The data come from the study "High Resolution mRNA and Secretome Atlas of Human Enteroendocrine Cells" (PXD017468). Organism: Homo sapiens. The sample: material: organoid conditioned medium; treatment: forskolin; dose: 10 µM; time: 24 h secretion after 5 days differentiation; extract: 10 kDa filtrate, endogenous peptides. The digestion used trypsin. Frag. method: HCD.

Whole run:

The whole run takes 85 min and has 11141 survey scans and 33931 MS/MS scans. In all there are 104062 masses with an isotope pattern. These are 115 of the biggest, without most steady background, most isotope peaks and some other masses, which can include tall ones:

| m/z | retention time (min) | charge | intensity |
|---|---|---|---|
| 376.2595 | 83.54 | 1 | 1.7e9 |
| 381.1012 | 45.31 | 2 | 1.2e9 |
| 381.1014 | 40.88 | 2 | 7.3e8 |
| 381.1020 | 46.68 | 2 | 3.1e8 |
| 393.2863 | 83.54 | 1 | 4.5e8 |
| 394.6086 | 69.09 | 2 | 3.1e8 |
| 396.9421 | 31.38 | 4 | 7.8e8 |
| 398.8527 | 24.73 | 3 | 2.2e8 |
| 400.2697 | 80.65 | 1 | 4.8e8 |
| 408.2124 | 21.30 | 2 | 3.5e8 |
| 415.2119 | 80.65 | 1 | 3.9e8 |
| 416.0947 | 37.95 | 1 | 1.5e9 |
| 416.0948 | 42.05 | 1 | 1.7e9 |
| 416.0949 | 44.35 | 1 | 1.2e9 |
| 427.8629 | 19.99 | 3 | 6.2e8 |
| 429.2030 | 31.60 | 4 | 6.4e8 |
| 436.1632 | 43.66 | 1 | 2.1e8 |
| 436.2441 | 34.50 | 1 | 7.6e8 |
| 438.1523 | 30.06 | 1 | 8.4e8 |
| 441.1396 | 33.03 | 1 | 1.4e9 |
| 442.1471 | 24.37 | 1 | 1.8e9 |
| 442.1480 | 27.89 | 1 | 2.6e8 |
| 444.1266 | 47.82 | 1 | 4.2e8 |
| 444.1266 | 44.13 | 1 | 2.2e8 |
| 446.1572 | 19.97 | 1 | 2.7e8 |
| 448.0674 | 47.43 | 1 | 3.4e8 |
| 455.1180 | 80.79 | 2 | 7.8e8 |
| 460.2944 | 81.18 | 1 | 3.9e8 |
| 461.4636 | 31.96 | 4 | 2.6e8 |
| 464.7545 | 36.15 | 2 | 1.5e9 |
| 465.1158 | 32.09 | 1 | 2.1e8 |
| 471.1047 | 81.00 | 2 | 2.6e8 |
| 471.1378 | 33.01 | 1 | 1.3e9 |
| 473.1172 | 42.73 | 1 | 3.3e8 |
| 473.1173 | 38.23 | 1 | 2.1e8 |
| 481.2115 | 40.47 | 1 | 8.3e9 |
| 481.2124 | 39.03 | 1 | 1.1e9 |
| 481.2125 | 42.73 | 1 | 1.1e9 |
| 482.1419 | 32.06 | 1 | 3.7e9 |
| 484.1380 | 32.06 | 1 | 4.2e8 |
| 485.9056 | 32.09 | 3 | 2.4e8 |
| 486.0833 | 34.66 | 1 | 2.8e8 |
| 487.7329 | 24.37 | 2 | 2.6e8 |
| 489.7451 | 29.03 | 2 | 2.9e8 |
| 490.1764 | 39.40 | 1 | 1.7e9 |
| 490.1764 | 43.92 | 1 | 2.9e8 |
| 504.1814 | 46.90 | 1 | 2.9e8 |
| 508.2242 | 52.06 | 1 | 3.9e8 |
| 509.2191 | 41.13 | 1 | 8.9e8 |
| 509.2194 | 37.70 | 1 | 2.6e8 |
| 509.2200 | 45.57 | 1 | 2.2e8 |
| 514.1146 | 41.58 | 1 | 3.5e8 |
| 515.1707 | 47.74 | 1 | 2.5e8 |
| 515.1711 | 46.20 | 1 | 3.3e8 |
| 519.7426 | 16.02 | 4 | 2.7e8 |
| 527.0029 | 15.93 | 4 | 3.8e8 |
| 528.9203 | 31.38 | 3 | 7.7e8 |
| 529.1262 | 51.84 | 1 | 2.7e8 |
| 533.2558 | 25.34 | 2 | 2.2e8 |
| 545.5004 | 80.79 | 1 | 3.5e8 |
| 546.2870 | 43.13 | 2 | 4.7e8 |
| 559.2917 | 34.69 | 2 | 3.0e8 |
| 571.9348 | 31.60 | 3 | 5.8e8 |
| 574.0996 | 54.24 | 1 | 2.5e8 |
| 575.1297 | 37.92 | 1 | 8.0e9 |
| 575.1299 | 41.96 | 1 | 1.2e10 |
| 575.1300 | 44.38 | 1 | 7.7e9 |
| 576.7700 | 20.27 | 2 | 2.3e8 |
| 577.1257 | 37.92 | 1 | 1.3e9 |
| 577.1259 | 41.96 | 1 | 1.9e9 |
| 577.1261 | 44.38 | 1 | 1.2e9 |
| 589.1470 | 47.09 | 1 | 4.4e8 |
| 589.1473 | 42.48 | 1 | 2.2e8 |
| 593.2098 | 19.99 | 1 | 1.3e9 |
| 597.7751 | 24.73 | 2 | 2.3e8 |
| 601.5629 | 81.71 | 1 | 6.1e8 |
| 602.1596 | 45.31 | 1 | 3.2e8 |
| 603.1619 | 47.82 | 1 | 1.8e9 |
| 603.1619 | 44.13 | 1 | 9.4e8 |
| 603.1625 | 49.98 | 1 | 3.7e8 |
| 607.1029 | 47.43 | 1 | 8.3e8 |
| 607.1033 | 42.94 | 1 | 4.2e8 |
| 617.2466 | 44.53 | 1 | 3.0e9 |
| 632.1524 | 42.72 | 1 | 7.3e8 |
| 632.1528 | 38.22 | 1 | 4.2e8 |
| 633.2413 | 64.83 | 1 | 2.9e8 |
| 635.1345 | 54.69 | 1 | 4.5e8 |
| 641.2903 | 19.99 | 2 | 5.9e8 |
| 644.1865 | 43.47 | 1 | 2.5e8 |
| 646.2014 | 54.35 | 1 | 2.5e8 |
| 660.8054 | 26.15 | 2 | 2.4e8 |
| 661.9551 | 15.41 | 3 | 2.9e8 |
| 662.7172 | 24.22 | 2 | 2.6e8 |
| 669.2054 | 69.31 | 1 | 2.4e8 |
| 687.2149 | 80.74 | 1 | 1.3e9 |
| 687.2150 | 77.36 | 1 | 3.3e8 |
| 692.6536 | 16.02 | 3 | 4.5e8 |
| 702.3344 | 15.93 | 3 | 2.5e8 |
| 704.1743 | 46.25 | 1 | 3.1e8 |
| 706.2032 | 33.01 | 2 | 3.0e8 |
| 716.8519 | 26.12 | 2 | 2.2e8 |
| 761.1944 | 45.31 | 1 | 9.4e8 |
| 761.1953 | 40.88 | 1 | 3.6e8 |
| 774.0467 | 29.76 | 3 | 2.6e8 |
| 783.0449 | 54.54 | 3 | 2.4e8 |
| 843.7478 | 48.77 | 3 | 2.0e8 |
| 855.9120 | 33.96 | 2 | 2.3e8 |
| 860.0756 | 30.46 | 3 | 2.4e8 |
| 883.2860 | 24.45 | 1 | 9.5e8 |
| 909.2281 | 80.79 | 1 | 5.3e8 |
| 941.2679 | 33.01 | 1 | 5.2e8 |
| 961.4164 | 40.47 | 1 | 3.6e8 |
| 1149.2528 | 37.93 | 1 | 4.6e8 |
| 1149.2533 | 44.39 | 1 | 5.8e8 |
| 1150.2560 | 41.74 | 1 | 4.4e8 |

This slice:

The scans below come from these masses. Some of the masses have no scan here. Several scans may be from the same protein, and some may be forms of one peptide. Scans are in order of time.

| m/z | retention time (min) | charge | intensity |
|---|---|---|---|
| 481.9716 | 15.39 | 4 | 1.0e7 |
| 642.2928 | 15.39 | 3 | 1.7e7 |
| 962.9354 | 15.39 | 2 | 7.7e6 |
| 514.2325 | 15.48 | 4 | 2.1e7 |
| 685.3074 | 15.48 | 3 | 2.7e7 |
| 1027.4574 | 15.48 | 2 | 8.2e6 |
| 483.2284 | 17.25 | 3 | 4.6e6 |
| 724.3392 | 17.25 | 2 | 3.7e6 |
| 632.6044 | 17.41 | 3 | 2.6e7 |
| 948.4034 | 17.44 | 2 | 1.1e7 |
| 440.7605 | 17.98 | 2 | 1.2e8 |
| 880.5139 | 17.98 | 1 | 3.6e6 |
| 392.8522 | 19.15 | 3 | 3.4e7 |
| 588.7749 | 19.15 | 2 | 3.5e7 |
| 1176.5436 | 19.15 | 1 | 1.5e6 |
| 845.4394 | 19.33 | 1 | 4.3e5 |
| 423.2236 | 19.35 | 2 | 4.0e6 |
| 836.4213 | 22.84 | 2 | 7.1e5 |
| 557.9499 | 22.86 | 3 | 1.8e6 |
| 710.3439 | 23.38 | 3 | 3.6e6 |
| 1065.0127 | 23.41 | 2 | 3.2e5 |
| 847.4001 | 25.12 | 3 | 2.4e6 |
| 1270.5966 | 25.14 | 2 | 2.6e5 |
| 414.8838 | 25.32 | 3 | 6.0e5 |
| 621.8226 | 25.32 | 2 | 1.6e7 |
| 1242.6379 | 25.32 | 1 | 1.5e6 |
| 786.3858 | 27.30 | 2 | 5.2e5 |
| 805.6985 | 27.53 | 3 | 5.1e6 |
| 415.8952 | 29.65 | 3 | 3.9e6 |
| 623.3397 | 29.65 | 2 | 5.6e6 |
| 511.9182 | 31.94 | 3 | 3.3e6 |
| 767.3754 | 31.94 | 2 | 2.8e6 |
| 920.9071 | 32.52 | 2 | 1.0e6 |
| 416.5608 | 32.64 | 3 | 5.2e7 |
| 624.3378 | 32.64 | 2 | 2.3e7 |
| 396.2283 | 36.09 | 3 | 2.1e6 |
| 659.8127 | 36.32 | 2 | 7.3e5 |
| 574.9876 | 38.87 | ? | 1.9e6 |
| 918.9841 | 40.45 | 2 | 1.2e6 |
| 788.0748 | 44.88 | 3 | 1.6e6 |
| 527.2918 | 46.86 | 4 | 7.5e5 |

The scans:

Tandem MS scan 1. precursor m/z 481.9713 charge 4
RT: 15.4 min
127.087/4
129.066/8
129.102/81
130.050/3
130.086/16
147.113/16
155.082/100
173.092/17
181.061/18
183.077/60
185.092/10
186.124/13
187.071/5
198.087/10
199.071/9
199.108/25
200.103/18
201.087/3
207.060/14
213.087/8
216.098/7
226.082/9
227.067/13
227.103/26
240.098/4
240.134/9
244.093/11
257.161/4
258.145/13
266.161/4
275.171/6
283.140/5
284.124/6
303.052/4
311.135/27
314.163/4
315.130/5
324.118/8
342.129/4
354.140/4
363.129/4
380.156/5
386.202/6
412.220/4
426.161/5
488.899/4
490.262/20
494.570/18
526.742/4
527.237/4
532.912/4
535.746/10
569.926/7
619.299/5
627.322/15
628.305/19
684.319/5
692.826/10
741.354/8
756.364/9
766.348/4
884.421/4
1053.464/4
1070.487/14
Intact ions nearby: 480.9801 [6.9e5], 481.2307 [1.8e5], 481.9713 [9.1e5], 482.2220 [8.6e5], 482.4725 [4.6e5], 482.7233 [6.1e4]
Peak assignments: y1-H2O = 129.10; b2-H2O = 183.08; b3-H2O = 311.14; internal PE = 227.10; internal PE-CO = 199.11; y4 = 490.26; y11++ = 628.31; y13+++ = 494.57; internal AQ = 200.10; a2 = 173.09; y1-NH3 = 130.09; y1 = 147.11; y5 = 627.32; y9 = 1070.49; internal GK = 186.12; y2-NH3 = 258.15; internal QD = 244.09; internal DP-CO = 185.09; y12++ = 692.83; internal SQ-H2O = 198.09; y9++ = 535.75; y6 = 756.36; internal DP = 213.09; internal DPE-H2O = 324.12; y13++ = 741.35; internal SQ = 216.10; y2 = 275.17; y3-NH3 = 386.20; internal PEG = 284.12; y12-NH3++ = 684.32; internal AQD = 315.13; b4-H2O = 426.16; internal EG = 187.07; y11-H2O++ = 619.30; y2-H2O = 257.16; internal PEGK = 412.22; internal EHS = 354.14; y14+++ = 532.91; y7 = 884.42; y9-NH3 = 1053.46; y9-H2O++ = 526.74; internal DPE = 342.13; y9-NH3++ = 527.24; y5++ = 314.16; b2 = 201.09
Proposed peptides:
1) EAQDPEGKGEQEHSQQK	0.99

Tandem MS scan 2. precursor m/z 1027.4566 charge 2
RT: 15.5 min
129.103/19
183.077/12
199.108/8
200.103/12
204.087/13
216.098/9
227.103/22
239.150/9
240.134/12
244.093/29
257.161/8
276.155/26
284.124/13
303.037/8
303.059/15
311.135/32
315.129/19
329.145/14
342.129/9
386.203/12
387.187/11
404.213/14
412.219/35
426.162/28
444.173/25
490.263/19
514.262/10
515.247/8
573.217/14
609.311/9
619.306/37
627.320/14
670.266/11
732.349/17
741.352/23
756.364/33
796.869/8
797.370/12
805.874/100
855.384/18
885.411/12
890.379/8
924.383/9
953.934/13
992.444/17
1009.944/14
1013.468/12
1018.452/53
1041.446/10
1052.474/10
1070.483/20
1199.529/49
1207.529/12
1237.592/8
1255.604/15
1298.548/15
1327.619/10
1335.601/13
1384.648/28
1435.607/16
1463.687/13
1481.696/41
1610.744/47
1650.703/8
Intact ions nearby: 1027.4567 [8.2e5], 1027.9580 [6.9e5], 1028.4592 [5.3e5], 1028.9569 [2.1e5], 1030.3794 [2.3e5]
Compared with scan 1, the neutral mass is about 129.04 Da heavier. Recurring here: that scan's y4, y5, y6, y9 and y13++. Shifted by that mass: scan 1's y7 to 1013.47 (y8 here).
Peak assignments: p-H2O++ = 1018.45; y13 = 1481.70; y11-H2O++ = 619.31; internal PEGK = 412.22; y6 = 756.36; internal EAQ-H2O = 311.14; y12 = 1384.65; internal EAQD = 444.17; y13++ = 741.35; y9 = 1070.48; y1-H2O = 129.10; y4 = 490.26; internal AQD = 315.13; y13-H2O++ = 732.35; b12 = 1298.55; y11 = 1255.60; b5 = 573.22; internal EAQ = 329.15; y5 = 627.32; internal PEG = 284.12; y17-H2O++ = 953.93; y13-H2O = 1463.69; y8 = 1013.47; y3-NH3 = 386.20; b6 = 670.27; y9-H2O = 1052.47; b10 = 1041.45; internal DPE = 342.13; y5-H2O = 609.31; y2-H2O = 257.16; y11-H2O = 1237.59; b16++ = 890.38
Proposed peptides:
1) EEAQDPEGKGEQEHSQQK	0.98

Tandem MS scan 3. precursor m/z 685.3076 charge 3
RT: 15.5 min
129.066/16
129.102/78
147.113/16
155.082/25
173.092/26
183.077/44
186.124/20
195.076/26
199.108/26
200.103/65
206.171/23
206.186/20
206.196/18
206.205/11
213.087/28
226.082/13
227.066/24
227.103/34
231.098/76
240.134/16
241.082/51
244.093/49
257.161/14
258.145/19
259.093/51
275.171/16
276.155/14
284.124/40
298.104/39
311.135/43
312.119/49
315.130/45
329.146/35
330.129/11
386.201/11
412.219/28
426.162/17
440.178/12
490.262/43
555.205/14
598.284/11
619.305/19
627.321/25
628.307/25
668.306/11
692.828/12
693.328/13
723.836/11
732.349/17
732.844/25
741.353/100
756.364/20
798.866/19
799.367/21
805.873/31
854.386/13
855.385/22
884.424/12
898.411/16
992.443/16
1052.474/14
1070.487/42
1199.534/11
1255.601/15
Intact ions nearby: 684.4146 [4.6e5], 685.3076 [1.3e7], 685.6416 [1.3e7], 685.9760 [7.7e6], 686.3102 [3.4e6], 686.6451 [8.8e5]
Same neutral mass as scan 2, at another charge and at about the same time. Shared peaks include that scan's y4, y5, y6, y9, y11 and y13++.
Peak assignments: y13++ = 741.35; y1-H2O = 129.10; a2 = 231.10; internal AQ = 200.10; b2 = 259.09; b2-H2O = 241.08; b3-H2O = 312.12; internal QD = 244.09; internal AQD = 315.13; internal EAQ-H2O = 311.14; y4 = 490.26; y9 = 1070.49; internal PEG = 284.12; internal EAQ = 329.15; internal PE = 227.10; internal PEGK = 412.22; internal DP = 213.09; internal PE-CO = 199.11; y5 = 627.32; y11++ = 628.31; y13-NH3++ = 732.84; y14++ isotope = 799.37; y6 = 756.36; internal GK = 186.12; y14++ = 798.87; y11-H2O++ = 619.31; y2-NH3 = 258.15; y13-H2O++ = 732.35; y1 = 147.11; y2 = 275.17; y16++ = 898.41; y11 = 1255.60; b5-H2O = 555.21; y2-H2O = 257.16; y9-H2O = 1052.47; y12++ isotope = 693.33; y15-NH3++ = 854.39; y12++ = 692.83; b4-H2O = 440.18; y7 = 884.42; b3 = 330.13; y3-NH3 = 386.20; internal PEGKGE = 598.28
Proposed peptides:
1) EEAQDPEGKGEQEHSQQK	0.99

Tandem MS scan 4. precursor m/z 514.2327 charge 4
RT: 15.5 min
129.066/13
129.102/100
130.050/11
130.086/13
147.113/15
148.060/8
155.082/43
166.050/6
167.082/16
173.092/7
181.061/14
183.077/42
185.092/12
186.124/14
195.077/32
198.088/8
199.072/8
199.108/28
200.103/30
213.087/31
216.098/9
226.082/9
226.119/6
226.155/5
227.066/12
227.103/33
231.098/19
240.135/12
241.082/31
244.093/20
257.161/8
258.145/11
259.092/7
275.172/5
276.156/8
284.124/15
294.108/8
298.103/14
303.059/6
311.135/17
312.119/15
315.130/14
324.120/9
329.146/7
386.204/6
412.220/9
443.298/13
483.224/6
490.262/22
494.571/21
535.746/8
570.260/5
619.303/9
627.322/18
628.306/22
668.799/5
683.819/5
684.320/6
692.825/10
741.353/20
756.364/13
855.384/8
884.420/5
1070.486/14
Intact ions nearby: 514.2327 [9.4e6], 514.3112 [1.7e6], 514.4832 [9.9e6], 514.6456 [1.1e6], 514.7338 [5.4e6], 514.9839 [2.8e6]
Same neutral mass as scan 3, at another charge and at about the same time. Shared peaks include scan 3's y4, y5, y6, y7, y9, y11++, y12++ and y13++.
Peak assignments: y1-H2O = 129.10; b2-H2O = 241.08; y4 = 490.26; y11++ = 628.31; y13+++ = 494.57; y13++ = 741.35; a2 = 231.10; y5 = 627.32; internal EAQ-H2O = 311.14; b3-H2O = 312.12; y1 = 147.11; internal PEG = 284.12; internal AQD = 315.13; y9 = 1070.49; y1-NH3 = 130.09; y6 = 756.36; y2-NH3 = 258.15; y12++ = 692.83; internal PEGK = 412.22; y11-H2O++ = 619.30; y9++ = 535.75; y2-H2O = 257.16; b2 = 259.09; internal EAQ = 329.15; y12-NH3++ = 684.32; y3-NH3 = 386.20; y12-H2O++ = 683.82; y7 = 884.42; y2 = 275.17
Proposed peptides:
1) EEAQDPEGKGEQEHSQQK	0.99

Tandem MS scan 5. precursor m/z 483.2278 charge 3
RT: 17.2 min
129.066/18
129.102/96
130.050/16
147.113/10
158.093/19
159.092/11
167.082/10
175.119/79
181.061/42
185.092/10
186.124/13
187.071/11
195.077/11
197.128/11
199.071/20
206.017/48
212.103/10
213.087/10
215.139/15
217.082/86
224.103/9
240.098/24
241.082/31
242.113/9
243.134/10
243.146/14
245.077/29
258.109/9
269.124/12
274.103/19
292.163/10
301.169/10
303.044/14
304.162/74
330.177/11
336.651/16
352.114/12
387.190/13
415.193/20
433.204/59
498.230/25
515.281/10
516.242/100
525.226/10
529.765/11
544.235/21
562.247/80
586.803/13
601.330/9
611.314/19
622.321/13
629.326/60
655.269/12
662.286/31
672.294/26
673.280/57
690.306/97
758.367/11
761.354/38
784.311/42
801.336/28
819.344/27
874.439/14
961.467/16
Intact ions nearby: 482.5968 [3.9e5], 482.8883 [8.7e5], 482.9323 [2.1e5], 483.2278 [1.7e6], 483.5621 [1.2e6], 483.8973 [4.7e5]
Peak assignments: b6 = 516.24; y5 = 690.31; y4 = 562.25; y1 = 175.12; y2 = 304.16; b7 = 629.33; y3 = 433.20; y5-NH3 = 673.28; y6-H2O = 801.34; y6 = 819.34; y5-H2O = 672.29; b6-H2O = 498.23; internal EQ-H2O = 240.10; y4-H2O = 544.24; y3-H2O = 415.19; internal SGE = 274.10; y1-NH3 = 158.09; b7-H2O = 611.31; y5-H2O++ = 336.65; internal EL-CO = 215.14; b3 = 243.15; internal GK = 186.12; internal SGEL = 387.19; internal GE = 187.07; b4 = 330.18; b8 = 758.37; internal EL = 243.13; a7 = 601.33; internal EQ = 258.11
Proposed peptides:
1) GGKSGELEQEEER	0.99

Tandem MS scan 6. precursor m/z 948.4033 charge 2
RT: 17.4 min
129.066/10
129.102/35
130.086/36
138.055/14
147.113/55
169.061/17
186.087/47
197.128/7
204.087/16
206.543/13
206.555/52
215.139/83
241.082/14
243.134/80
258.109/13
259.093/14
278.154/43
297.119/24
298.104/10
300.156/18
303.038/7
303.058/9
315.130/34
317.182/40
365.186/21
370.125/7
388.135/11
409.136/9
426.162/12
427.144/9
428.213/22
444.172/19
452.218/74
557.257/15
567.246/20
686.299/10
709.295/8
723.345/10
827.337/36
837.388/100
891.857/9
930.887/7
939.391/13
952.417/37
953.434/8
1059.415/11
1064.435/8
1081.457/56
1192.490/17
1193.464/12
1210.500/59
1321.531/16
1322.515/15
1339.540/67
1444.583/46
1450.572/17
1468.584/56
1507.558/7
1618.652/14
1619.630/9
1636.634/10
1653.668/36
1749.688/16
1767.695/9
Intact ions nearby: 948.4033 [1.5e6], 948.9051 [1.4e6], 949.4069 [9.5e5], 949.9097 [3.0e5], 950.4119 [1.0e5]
Peak assignments: y7 = 837.39; a2 = 215.14; b2 = 243.13; y4 = 452.22; y11 = 1339.54; y10 = 1210.50; y12 = 1468.58; y9 = 1081.46; y1 = 147.11; internal GQ = 186.09; b12 = 1444.58; y2 = 278.15; y8 = 952.42; y14++ = 827.34; y1-NH3 = 130.09; y14 = 1653.67; y1-H2O = 129.10; internal EGQ = 315.13; internal EGQ-H2O = 297.12; b4 = 428.21; y3 = 365.19; y5 = 567.25; internal EGQE = 444.17; b3 = 300.16; y12-H2O = 1450.57; y10-H2O = 1192.49; b15 = 1749.69; y11-H2O = 1321.53; y11-NH3 = 1322.52; b5 = 557.26; b14 = 1618.65; internal EE = 259.09; internal EE-H2O = 241.08; internal QE = 258.11; p-H2O++ = 939.39; y10-NH3 = 1193.46; internal EEE = 388.14; b9 = 1059.42; y14-NH3 = 1636.63; b6 = 686.30; y6 = 723.35; y15++ = 891.86; y9-NH3 = 1064.44; internal EEE-H2O = 370.13
Proposed peptides:
1) LEGQEEEEDNRDSSMK	0.99

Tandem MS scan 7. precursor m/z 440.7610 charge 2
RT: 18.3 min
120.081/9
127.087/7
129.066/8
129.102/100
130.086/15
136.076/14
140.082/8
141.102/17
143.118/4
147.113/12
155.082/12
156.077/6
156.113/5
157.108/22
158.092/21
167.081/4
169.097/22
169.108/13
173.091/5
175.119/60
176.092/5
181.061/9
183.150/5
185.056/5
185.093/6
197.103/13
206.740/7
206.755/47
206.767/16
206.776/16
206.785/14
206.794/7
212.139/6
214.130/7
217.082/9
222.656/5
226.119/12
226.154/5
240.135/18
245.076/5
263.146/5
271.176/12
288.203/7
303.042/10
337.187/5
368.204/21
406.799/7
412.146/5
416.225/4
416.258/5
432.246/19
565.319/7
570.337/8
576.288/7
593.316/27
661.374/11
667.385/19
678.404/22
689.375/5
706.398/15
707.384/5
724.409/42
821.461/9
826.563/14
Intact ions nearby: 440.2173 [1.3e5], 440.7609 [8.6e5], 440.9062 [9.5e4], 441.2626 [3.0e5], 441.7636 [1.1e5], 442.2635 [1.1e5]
Peak assignments: y1 = 175.12; y7 = 724.41; b6 = 593.32; y1-H2O = 157.11; a7 = 678.40; y1-NH3 = 158.09; b4 = 368.20; y6 = 667.39; p-NH3++ = 432.25; b7 = 706.40; b2-NH3 = 197.10; y2-NH3 = 271.18; y5 = 570.34; b6-NH3 = 576.29; a6 = 565.32; y2 = 288.20; b2 = 214.13; b7-NH3 = 689.38; y3 = 416.26; b4-NH3++ = 176.09; y7-NH3 = 707.38
Proposed peptides:
1) RGPGPQLR	0.99

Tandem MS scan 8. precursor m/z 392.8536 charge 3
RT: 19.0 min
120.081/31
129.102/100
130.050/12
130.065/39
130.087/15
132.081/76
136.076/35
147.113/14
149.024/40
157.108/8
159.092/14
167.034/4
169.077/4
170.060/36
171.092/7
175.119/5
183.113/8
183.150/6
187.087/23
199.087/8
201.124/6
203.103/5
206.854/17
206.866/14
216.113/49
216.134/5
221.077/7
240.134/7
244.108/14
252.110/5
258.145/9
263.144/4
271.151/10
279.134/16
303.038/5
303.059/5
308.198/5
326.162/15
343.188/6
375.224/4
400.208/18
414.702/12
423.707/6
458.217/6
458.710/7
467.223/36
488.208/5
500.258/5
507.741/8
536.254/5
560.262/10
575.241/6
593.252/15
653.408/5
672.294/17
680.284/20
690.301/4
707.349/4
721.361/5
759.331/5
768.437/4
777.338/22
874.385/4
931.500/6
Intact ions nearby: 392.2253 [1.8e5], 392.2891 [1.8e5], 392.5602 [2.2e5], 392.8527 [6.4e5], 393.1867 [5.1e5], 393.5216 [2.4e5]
Peak assignments: a2 = 216.11; y8++ = 467.22; y7 = 777.34; y6 = 680.28; b3 = 400.21; internal PSSRED = 672.29; y5 = 593.25; W immonium = 159.09; b2 = 244.11; y9++ = 560.26; y2 = 221.08; y8-NH3++ = 458.71; y5-H2O = 575.24; y8-H2O++ = 458.22; y4-H2O = 488.21; b9++ = 536.25; y7-H2O = 759.33
Proposed peptides:
1) GWRPSSREDS	0.99

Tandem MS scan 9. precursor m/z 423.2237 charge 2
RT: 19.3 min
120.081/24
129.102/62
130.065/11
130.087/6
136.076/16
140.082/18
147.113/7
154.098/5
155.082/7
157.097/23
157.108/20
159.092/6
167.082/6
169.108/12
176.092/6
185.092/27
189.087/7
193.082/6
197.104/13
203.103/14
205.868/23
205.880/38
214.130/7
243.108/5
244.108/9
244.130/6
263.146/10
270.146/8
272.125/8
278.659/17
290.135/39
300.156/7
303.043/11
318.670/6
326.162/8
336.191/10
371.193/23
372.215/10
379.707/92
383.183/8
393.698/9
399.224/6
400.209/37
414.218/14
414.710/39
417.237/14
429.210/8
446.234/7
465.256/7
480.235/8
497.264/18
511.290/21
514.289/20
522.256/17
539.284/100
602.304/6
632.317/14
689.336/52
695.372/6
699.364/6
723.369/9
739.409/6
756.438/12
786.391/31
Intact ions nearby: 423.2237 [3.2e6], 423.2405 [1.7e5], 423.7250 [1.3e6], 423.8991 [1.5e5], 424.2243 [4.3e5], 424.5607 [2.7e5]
Peak assignments: b4-NH3 = 539.28; y6 = 689.34; p-NH3++ = 414.71; y3 = 290.14; b3 = 400.21; internal GWRP = 497.26; b4++ = 278.66; p-H2O++ = 414.22; y5 = 632.32; b2-NH3 = 197.10; a3 = 372.22; b6-NH3 = 723.37; b4-NH3++ = 270.15; y3-H2O = 272.13; b3-NH3 = 383.18; y4-NH3 = 429.21; y4 = 446.23; b2 = 214.13; W immonium = 159.09; y2 = 193.08; b5-NH3++ = 318.67
Proposed peptides:
1) RGWRPSS	0.98

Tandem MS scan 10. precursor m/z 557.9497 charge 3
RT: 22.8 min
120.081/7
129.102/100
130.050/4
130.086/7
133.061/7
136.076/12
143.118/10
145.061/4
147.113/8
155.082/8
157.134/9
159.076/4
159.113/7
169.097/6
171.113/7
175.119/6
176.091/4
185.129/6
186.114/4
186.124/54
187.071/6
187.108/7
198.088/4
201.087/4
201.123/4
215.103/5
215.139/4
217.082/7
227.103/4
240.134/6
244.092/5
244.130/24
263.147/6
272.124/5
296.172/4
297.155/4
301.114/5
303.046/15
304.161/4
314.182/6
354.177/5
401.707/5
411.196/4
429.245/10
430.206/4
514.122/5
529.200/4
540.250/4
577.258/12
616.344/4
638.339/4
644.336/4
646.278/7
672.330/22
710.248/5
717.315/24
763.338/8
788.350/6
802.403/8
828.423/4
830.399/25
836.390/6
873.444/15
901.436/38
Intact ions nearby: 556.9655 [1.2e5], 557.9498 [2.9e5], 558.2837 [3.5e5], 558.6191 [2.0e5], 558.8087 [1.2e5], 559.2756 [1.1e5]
Peak assignments: b9 = 901.44; b8 = 830.40; b7 = 717.32; y3 = 244.13; y8 = 672.33; a9 = 873.44; y5 = 429.25; a8 = 802.40; b6 = 646.28; b2 = 187.07; internal GAGK = 314.18; internal DGA = 244.09; internal VDG = 272.12; internal DGAG = 301.11; a2 = 159.08; b4 = 430.21
Proposed peptides:
1) GESRSEALAVDGAGKPGA	0.99

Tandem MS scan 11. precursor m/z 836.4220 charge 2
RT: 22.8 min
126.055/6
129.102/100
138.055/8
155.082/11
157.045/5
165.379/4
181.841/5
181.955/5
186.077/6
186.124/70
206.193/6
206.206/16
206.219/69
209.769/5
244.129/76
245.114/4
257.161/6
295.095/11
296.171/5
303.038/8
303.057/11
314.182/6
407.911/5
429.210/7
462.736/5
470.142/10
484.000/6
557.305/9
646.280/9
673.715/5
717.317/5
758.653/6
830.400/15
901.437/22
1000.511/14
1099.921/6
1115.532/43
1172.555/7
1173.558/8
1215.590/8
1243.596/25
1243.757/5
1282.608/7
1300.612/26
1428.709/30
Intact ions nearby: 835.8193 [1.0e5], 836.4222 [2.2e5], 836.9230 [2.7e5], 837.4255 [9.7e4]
Same neutral mass as scan 10, at another charge and at about the same time. The peaks in common include scan 10's b6, b7, b8, b9 and y3.
Peak assignments: y3 = 244.13; b11 = 1115.53; b15 = 1428.71; b14 = 1300.61; b13 = 1243.60; b9 = 901.44; b8 = 830.40; b10 = 1000.51; y7 = 557.31; b6 = 646.28; b12 isotope = 1173.56; a13 = 1215.59; b12 = 1172.56; b14-H2O = 1282.61; internal AGK = 257.16; internal GAGK = 314.18; b7 = 717.32
Proposed peptides:
1) GESRSEALAVDGAGKPGA	0.99

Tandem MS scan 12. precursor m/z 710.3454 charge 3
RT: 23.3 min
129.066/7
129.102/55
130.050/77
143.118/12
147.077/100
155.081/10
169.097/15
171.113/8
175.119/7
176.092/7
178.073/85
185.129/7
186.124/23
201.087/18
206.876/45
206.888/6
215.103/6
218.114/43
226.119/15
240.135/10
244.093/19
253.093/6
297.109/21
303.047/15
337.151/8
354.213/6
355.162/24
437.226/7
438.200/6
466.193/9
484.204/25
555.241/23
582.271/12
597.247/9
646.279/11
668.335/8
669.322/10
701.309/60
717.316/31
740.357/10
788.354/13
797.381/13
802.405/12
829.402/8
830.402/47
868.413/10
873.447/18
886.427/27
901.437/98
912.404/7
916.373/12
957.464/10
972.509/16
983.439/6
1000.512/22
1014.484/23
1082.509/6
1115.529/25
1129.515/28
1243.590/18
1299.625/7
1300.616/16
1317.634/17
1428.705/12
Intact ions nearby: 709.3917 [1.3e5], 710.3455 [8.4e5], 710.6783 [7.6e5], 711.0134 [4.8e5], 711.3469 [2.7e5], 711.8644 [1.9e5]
Compared with scan 11, the neutral mass is about 457.18 Da heavier. The peaks in common include that scan's b7, b8, b9, b10, b11, b13, b14 and b15. Shifted by that mass: scan 11's y3 to 701.31 (y7 here), y7 to 1014.48 (y11 here).
Peak assignments: y1 = 147.08; b9 = 901.44; y1-NH3 = 130.05; y7 = 701.31; b8 = 830.40; y2 = 218.11; b7 = 717.32; y12 = 1129.52; y9 = 886.43; internal PGAEE = 484.20; b11 = 1115.53; internal PGAE = 355.16; y11 = 1014.48; internal PGAEEA = 555.24; internal GK = 186.12; b10 = 1000.51; internal DGA = 244.09; b13 = 1243.59; y2-NH3 = 201.09; a9 = 873.45; a10 = 972.51; b14 = 1300.62; internal PGA = 226.12; internal AV-CO = 143.12; a8 = 802.41; b15 = 1428.71; b6 = 646.28; y9-H2O = 868.41; internal PG = 155.08; y10 = 957.46; internal AV = 171.11; y8 = 829.40; y1-H2O = 129.07; y14 = 1299.63; internal AL = 185.13; internal VD = 215.10; internal AGKP = 354.21
Proposed peptides:
1) GESRSEALAVDGAGKPGAEEAQ	0.99

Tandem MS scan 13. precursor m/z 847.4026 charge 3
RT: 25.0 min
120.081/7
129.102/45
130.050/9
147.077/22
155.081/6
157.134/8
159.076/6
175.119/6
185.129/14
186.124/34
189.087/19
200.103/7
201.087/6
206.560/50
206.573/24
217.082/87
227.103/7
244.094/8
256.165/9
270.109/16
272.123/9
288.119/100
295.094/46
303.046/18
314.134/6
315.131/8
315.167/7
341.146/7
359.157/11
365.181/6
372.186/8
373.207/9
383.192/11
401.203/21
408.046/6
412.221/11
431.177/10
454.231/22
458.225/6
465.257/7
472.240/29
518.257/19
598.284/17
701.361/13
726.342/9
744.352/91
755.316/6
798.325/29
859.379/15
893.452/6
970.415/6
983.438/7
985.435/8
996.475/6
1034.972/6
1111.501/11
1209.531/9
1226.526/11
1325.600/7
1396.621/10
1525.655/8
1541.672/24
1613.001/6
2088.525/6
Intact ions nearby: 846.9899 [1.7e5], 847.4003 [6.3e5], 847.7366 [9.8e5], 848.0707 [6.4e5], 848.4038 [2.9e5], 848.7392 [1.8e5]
Peak assignments: b3 = 288.12; y7 = 744.35; b2 = 217.08; internal GK = 186.12; b5 = 472.24; y15 = 1541.67; y1 = 147.08; b5-H2O = 454.23; b4 = 401.20; y5 = 518.26; a2 = 189.09; internal PEGKGE = 598.28; b3-H2O = 270.11; y8 = 859.38; internal AL = 185.13; internal PEGK = 412.22; b4-H2O = 383.19; y7-H2O = 726.34; a4 = 373.21; internal ALA = 256.17; y1-NH3 = 130.05; internal VDG = 272.12; internal QD = 244.09; y20++ = 985.44; internal EGKG = 372.19; y3-H2O = 315.13; internal AL-CO = 157.13; internal PE = 227.10; internal QDP = 341.15; internal AQ = 200.10; internal EGK = 315.17; y21++ = 1034.97; y9-NH3 = 970.42; internal PG = 155.08; internal EA = 201.09
Proposed peptides:
1) SEALAVDGAGKPGAEEAQDPEGKGEQ	0.90

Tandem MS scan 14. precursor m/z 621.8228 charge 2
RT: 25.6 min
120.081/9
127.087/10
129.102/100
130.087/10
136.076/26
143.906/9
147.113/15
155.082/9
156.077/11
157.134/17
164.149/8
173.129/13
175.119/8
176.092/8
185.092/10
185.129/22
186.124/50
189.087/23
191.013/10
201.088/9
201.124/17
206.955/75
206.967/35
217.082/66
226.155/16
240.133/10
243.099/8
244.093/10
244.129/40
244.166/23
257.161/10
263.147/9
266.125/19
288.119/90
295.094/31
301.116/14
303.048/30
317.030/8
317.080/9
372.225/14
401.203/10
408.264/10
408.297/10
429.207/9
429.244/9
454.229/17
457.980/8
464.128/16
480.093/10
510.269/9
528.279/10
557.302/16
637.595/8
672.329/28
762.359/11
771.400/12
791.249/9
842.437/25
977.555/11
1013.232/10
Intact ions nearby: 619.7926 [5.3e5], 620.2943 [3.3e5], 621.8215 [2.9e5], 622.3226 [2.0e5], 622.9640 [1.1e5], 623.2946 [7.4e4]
Relative to scan 10, this peptide measures about 429.20 Da lighter. Shared peaks include that scan's y3, y5 and y8. Shifted by that mass: scan 10's b6 to 217.08 (b2 here), b7 to 288.12 (b3 here), b8 to 401.20 (b4 here).
Peak assignments: b3 = 288.12; b2 = 217.08; y3 = 244.13; y8 = 672.33; y10 = 842.44; a2 = 189.09; b5-H2O = 454.23; y7 = 557.30; y4 = 372.23; internal DGAG = 301.12; y9 = 771.40; internal AGK = 257.16; b4 = 401.20; internal DGA = 244.09; y5 = 429.24
Proposed peptides:
1) SEALAVDGAGKPGA	0.99

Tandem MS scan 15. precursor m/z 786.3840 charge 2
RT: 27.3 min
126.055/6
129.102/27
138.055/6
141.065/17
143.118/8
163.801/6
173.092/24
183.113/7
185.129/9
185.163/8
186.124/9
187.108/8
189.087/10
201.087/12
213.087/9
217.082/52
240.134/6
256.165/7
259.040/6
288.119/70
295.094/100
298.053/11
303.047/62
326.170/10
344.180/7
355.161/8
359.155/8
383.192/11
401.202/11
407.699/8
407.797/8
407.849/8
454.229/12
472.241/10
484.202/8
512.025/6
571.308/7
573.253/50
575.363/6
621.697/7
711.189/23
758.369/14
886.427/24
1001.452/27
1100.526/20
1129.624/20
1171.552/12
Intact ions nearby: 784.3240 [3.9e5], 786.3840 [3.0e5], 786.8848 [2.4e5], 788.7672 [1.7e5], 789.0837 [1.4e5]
Relative to scan 14, the neutral mass is about 329.12 Da heavier. Recurring here: scan 14's b2, b3 and b4. Shifted by that mass: that scan's y3 to 573.25 (y6 here), y5 to 758.37 (y8 here), y7 to 886.43 (y10 here), y8 to 1001.45 (y11 here), y9 to 1100.53 (y12 here).
Peak assignments: b3 = 288.12; b2 = 217.08; y6 = 573.25; y11 = 1001.45; y10 = 886.43; y12 = 1100.53; y8 = 758.37; y13 = 1171.55; y2-H2O = 201.09; b5-H2O = 454.23; b4-H2O = 383.19; b4 = 401.20; a2 = 189.09; b5 = 472.24; internal GK = 186.12; internal AL = 185.13; internal PGAE = 355.16; internal PGAEE = 484.20; internal ALA = 256.17; b6 = 571.31
Proposed peptides:
1) SEALAVDGAGKPGAEEA	0.99

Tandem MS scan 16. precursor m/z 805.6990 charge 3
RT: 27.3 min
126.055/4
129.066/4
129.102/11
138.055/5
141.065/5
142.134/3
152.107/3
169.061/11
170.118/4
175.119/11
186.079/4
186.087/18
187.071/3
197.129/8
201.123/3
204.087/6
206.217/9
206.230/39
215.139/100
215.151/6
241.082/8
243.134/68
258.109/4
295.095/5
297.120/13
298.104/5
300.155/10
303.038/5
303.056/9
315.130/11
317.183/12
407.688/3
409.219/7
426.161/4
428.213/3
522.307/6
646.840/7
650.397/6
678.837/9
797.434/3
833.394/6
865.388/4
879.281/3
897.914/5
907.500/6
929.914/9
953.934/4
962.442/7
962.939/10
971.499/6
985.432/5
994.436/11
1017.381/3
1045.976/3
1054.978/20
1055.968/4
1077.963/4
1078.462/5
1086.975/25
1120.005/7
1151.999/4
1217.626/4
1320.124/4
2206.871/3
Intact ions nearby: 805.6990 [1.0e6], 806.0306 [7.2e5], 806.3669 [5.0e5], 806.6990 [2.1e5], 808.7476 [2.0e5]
Relative to scan 6, this peptide measures about 519.28 Da heavier. Shared peaks include scan 6's b2, b3 and b4. Shifted by that mass, divided by the ion's charge: that scan's y2 to 797.43 (y6 here), y4 to 971.50 (y8 here), y14++ to 1086.98 (y18++ here).
Peak assignments: a2 = 215.14; b2 = 243.13; y18++ = 1086.98; y18-CH4SO++ = 1054.98; internal GQ = 186.09; internal EGQ-H2O = 297.12; y1 = 175.12; internal EGQ = 315.13; y16++ = 994.44; internal EG-H2O = 169.06; b3 = 300.16; y16-CH4SO++ isotope = 962.94; y15++ = 929.91; y11++ = 678.84; y11-CH4SO++ = 646.84; y16-CH4SO++ = 962.44; y3 = 409.22; y14-CH4SO++ = 833.39; y8 = 971.50; y8-CH4SO = 907.50; y5 = 650.40; y4 = 522.31; y18-NH3++ = 1078.46; y16-H2O++ = 985.43; y15-CH4SO++ = 897.91; y14++ = 865.39; y18-H2O++ = 1077.96; internal QE = 258.11; b4 = 428.21; internal LS = 201.12; internal EG = 187.07; y6 = 797.43
Proposed peptides:
1) LEGQEEEEDNRDSSM[Oxidation]KLSFR	0.99

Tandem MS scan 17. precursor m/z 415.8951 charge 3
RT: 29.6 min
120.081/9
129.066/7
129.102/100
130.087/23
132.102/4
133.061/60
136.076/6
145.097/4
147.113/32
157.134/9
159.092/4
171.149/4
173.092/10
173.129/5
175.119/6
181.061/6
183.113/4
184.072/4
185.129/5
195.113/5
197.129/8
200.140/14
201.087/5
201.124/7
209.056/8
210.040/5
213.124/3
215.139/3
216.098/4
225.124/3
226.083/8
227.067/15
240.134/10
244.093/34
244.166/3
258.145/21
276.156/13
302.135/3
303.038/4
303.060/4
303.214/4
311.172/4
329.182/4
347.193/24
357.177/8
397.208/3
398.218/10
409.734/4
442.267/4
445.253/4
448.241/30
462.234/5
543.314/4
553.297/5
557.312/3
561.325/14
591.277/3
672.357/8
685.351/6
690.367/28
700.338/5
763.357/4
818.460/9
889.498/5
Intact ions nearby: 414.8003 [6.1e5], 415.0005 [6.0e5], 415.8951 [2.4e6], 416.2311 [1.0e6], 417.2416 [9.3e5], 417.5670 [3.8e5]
Peak assignments: y1-H2O = 129.10; b2 = 244.09; y1 = 147.11; y4 = 448.24; y6 = 690.37; y3 = 347.19; y1-NH3 = 130.09; y2-H2O = 258.15; b2-NH3 = 227.07; y5 = 561.33; internal AK = 200.14; y2 = 276.16; internal TA = 173.09; internal LA-CO = 157.13; y7 = 818.46; b3 = 357.18; y6-H2O = 672.36; internal LT-H2O = 197.13; b2-H2O = 226.08; b6 = 685.35; internal AE = 201.09; y8 = 889.50; internal LA = 185.13; a3 = 329.18; y7++ = 409.73; y8++ = 445.25; internal LAKE = 442.27; y5-H2O = 543.31; internal TA-CO = 145.10; a2 = 216.10; internal LT = 215.14; internal TAE = 302.14; y10-NH3++ = 557.31
Proposed peptides:
1) DQLAKELTAEK	0.99

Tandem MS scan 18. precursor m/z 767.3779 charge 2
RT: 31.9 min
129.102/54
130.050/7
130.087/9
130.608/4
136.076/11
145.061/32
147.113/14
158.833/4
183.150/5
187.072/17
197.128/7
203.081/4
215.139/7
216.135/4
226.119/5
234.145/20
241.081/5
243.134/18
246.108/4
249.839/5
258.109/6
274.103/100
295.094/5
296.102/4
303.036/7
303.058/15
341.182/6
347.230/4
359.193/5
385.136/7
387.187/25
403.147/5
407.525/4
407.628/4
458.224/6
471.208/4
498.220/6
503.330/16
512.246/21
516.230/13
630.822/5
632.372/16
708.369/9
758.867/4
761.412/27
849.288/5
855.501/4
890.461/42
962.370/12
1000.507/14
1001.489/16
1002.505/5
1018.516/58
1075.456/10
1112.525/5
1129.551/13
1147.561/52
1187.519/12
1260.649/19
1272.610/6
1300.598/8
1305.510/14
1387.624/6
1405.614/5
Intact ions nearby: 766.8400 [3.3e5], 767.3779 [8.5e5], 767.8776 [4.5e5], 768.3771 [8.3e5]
Peak assignments: b3 = 274.10; y8 = 1018.52; y1-H2O = 129.10; y9 = 1147.56; y7 = 890.46; b2 = 145.06; y6 = 761.41; b4 = 387.19; y2 = 234.15; y10 = 1260.65; internal EL = 243.13; internal GE = 187.07; y8-NH3 = 1001.49; y5 = 632.37; y4 = 503.33; y1 = 147.11; y8-H2O = 1000.51; b5 = 516.23; y9-H2O = 1129.55; b10 = 1187.52; y1-NH3 = 130.09; b11 = 1300.60; internal EL-CO = 215.14; a11 = 1272.61; b5-H2O = 498.22; internal EQ = 258.11; b12 = 1387.62; a4 = 359.19; y10++ = 630.82; y3 = 347.23; a3 = 246.11; p-NH3++ = 758.87; y2-H2O = 216.14
Proposed peptides:
1) SGELEQEEERLSK	0.99

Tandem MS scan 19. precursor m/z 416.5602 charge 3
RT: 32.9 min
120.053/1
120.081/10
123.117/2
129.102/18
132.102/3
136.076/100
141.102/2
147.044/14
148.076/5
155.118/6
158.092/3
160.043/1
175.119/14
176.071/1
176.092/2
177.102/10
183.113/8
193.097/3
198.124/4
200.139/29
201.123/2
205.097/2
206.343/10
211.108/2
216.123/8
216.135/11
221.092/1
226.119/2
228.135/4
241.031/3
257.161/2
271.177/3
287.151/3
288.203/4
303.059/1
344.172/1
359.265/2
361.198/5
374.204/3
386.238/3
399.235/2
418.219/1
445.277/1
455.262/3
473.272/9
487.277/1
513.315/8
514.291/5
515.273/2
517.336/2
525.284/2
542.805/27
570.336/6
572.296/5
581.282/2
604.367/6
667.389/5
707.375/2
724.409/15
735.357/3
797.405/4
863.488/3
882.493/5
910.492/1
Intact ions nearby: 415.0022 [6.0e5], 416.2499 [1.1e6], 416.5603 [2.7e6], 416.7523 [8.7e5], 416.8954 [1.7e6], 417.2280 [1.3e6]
Against scan 7, the neutral mass is about 367.15 Da heavier. Recurring here: scan 7's y1, y2, y5, y6 and y7. Shifted by that mass: that scan's b2 to 581.28 (b5 here), b4 to 735.36 (b7 here).
Peak assignments: Y immonium = 136.08; y10++ = 542.81; y7 = 724.41; y1 = 175.12; F immonium = 120.08; internal GF-CO = 177.10; y4 = 513.32; y5 = 570.34; y9++ = 514.29; internal GFR = 361.20; y6 = 667.39; y2 = 288.20; internal PQ-CO = 198.12; b7 = 735.36; y1-NH3 = 158.09; y8-NH3 = 863.49; a2 = 193.10; y2-NH3 = 271.18; internal GF = 205.10; internal PQ = 226.12; y4++ = 257.16; b5 = 581.28; y3-NH3 = 399.24; internal GFRG = 418.22; b2 = 221.09
Proposed peptides:
1) YGFRGPGPQLR	0.99

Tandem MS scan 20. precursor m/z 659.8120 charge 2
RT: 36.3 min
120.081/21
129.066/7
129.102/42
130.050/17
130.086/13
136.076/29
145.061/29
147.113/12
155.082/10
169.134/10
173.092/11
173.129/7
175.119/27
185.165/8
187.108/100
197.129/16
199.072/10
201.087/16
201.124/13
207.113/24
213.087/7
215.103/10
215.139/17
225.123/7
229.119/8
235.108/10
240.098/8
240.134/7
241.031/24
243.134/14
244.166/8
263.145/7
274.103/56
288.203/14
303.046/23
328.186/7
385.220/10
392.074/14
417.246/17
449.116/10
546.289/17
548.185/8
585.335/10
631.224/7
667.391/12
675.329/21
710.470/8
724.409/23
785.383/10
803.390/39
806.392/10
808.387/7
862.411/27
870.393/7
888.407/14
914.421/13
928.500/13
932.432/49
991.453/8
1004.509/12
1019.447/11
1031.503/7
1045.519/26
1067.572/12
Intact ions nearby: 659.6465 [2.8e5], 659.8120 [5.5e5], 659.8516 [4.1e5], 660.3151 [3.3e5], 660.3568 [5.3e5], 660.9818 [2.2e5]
Relative to scan 18, the neutral mass is about 215.13 Da lighter. Shared peaks include scan 18's b2 and b3. Shifted by that mass: scan 18's y4 to 288.20 (y2 here), y5 to 417.25 (y3 here), y6 to 546.29 (y4 here), y7 to 675.33 (y5 here), y8 to 803.39 (y6 here).
Peak assignments: b3 = 274.10; y7 = 932.43; y6 = 803.39; b2 = 145.06; y8 = 1045.52; y5 = 675.33; y3 = 417.25; y4 = 546.29; y2 = 288.20; y7-H2O = 914.42; y6-H2O = 785.38
Proposed peptides:
1) SGELEQEEERL	0.99

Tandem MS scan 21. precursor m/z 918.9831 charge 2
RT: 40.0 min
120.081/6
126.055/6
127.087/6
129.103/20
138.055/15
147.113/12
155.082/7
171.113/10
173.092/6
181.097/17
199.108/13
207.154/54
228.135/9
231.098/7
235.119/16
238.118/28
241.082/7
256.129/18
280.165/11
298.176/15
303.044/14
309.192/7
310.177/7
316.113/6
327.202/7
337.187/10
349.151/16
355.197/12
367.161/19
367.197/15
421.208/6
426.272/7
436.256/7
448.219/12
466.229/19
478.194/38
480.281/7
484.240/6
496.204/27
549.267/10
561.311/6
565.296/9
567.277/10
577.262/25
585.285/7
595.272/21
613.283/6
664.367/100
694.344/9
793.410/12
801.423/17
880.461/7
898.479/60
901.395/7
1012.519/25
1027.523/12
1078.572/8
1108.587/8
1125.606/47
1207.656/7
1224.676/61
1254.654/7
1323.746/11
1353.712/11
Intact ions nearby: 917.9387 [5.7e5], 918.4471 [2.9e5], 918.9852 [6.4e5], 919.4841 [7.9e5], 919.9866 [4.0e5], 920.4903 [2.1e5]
Peak assignments: y6 = 664.37; y11 = 1224.68; y8 = 898.48; y10 = 1125.61; internal GPT-H2O = 238.12; b5-H2O = 496.20; y9 = 1012.52; b6-H2O = 595.27; y1-H2O = 129.10; internal GPT = 256.13; y7 = 801.42; internal PT-H2O = 181.10; internal PH = 235.12; y3 = 367.20; internal PTV = 298.18; internal PT = 199.11; internal GPTV = 355.20; y1 = 147.11; internal PTV-H2O = 280.17; y12 = 1323.75; internal LG = 171.11; b7-H2O = 694.34; internal LN = 228.14; y10-NH3 = 1108.59; internal VVLN = 426.27; y2 = 310.18; y8-H2O = 880.46; y4 = 480.28; internal VLN = 327.20; y11-NH3 = 1207.66; a2 = 231.10; a6 = 585.29; internal GP = 155.08; b2-H2O = 241.08; internal GP-CO = 127.09; b3 = 316.11; internal SLGY = 421.21; b6 = 613.28
Proposed peptides:
1) EEGPTVVLNPHPSLGYK	0.99

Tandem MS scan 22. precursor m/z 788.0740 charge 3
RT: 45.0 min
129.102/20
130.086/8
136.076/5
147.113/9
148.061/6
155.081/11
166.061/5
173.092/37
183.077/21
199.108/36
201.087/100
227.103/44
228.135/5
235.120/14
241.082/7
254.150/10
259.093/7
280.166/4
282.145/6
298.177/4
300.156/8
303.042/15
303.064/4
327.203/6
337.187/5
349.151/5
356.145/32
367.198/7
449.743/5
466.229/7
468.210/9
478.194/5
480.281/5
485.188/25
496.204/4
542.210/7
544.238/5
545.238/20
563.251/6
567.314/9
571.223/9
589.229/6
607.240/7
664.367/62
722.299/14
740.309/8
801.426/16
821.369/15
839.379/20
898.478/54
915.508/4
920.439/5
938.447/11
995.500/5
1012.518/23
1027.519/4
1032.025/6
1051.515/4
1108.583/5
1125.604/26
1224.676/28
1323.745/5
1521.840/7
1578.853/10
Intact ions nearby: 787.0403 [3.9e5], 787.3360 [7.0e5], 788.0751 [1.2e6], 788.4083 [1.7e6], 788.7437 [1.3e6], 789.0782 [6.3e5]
Relative to scan 21, this peptide measures about 525.25 Da heavier. Recurring here: scan 21's y4, y6, y7, y8, y9, y10, y11 and y12.
Peak assignments: b2 = 201.09; y6 = 664.37; y8 = 898.48; internal PE = 227.10; a2 = 173.09; internal PT = 199.11; internal PEE = 356.15; y11 = 1224.68; y10 = 1125.60; internal PEEE = 485.19; y9 = 1012.52; b2-H2O = 183.08; y1-H2O = 129.10; y7 = 801.43; internal PH = 235.12; internal GP = 155.08; y15 = 1578.85; y1 = 147.11; y5 = 567.31; b3 = 300.16; y1-NH3 = 130.09; y14 = 1521.84; internal EE = 259.09; y3 = 367.20; internal PEEEG = 542.21; internal EE-H2O = 241.08; y19++ = 1032.03; internal VLN = 327.20; b3-H2O = 282.15; y12 = 1323.75; y8++ = 449.74; internal LN = 228.14; Y immonium = 136.08; y9-NH3 = 995.50; y10-NH3 = 1108.58; y4 = 480.28; internal PTV-H2O = 280.17; internal PTV = 298.18
Proposed peptides:
1) EAVPEEEGPTVVLNPHPSLGYK	0.99

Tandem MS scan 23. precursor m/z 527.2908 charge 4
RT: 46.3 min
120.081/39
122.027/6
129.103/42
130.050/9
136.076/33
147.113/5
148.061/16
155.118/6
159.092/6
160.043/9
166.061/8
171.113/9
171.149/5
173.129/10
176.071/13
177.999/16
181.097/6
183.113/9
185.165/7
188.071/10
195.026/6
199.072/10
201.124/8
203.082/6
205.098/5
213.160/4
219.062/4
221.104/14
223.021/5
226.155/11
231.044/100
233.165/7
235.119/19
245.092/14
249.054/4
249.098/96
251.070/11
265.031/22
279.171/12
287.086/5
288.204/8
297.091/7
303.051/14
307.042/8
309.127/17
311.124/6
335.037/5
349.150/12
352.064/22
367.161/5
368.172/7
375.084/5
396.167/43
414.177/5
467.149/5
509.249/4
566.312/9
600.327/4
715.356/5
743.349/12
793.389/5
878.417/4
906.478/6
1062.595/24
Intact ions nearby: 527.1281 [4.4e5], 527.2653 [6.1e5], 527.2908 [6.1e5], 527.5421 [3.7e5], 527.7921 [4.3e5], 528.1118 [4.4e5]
Peak assignments: Y immonium = 136.08; y9 = 1062.60; y2 = 288.20; b4-H2O = 367.16; y10++ = 600.33
Proposed peptides:
1) EGPTVVLNPHPSLGYKEIR	0.35
2) other	0.65

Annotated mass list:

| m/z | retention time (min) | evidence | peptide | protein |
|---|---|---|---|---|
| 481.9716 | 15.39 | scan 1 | EAQDPEGKGEQEHSQQK | CHGA |
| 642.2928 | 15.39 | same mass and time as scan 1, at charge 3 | EAQDPEGKGEQEHSQQK | CHGA |
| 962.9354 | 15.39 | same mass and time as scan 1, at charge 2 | EAQDPEGKGEQEHSQQK | CHGA |
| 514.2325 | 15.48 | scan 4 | EEAQDPEGKGEQEHSQQK | CHGA |
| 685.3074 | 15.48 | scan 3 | EEAQDPEGKGEQEHSQQK | CHGA |
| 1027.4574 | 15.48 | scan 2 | EEAQDPEGKGEQEHSQQK | CHGA |
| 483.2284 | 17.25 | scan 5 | GGKSGELEQEEER | CHGA |
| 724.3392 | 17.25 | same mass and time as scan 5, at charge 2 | GGKSGELEQEEER | CHGA |
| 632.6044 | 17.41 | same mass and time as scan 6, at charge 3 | LEGQEEEEDNRDSSMK | CHGA |
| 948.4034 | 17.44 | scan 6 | LEGQEEEEDNRDSSMK | CHGA |
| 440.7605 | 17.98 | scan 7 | RGPGPQLR | CHGA |
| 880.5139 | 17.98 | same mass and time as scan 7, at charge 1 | RGPGPQLR | CHGA |
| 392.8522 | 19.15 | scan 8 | GWRPSSREDS | CHGA |
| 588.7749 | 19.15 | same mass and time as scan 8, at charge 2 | GWRPSSREDS | CHGA |
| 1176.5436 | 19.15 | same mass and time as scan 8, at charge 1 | GWRPSSREDS | CHGA |
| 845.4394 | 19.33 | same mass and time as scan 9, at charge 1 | RGWRPSS | CHGA |
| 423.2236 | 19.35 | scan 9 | RGWRPSS | CHGA |
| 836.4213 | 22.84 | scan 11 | GESRSEALAVDGAGKPGA | CHGA |
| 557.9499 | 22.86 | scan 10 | GESRSEALAVDGAGKPGA | CHGA |
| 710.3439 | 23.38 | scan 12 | GESRSEALAVDGAGKPGAEEAQ | CHGA |
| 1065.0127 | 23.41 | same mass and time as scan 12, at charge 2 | GESRSEALAVDGAGKPGAEEAQ | CHGA |
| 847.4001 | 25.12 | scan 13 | SEALAVDGAGKPGAEEAQDPEGKGEQ | CHGA |
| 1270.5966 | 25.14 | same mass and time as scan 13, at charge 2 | SEALAVDGAGKPGAEEAQDPEGKGEQ | CHGA |
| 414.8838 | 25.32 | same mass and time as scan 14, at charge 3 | SEALAVDGAGKPGA | CHGA |
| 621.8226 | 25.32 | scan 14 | SEALAVDGAGKPGA | CHGA |
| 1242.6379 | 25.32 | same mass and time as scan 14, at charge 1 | SEALAVDGAGKPGA | CHGA |
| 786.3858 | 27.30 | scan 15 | SEALAVDGAGKPGAEEA | CHGA |
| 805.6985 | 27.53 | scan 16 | LEGQEEEEDNRDSSM[Oxidation]KLSFR | CHGA |
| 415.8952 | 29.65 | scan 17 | DQLAKELTAEK | CHGA |
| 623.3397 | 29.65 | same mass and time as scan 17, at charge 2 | DQLAKELTAEK | CHGA |
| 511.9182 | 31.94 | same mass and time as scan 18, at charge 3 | SGELEQEEERLSK | CHGA |
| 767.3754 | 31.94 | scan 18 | SGELEQEEERLSK | CHGA |
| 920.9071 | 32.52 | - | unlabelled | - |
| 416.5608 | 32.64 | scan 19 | YGFRGPGPQLR | CHGA |
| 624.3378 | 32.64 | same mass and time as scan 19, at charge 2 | YGFRGPGPQLR | CHGA |
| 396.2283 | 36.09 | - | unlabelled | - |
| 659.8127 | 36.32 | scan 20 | SGELEQEEERL | CHGA |
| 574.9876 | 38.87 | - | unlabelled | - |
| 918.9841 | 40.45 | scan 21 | EEGPTVVLNPHPSLGYK | CHGA |
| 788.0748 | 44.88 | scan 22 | EAVPEEEGPTVVLNPHPSLGYK | CHGA |
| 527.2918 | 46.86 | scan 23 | EGPTVVLNPHPSLGYKEIR (only a guess) | CHGA, if the peptide is right |

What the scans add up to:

- Scans 1, 2, 3, 4, 5, 6, 7, 8, 9, 10, 11, 12, 13, 14, 15, 16, 17, 18, 19, 20, 21 and 22: 19 peptides of Chromogranin-A (CHGA, P10645). These scans cover residues 242-263, 268-303, 319-334, 346-356, 358-377 and 381-402 of its 457 residues. Scan 23 may belong here too.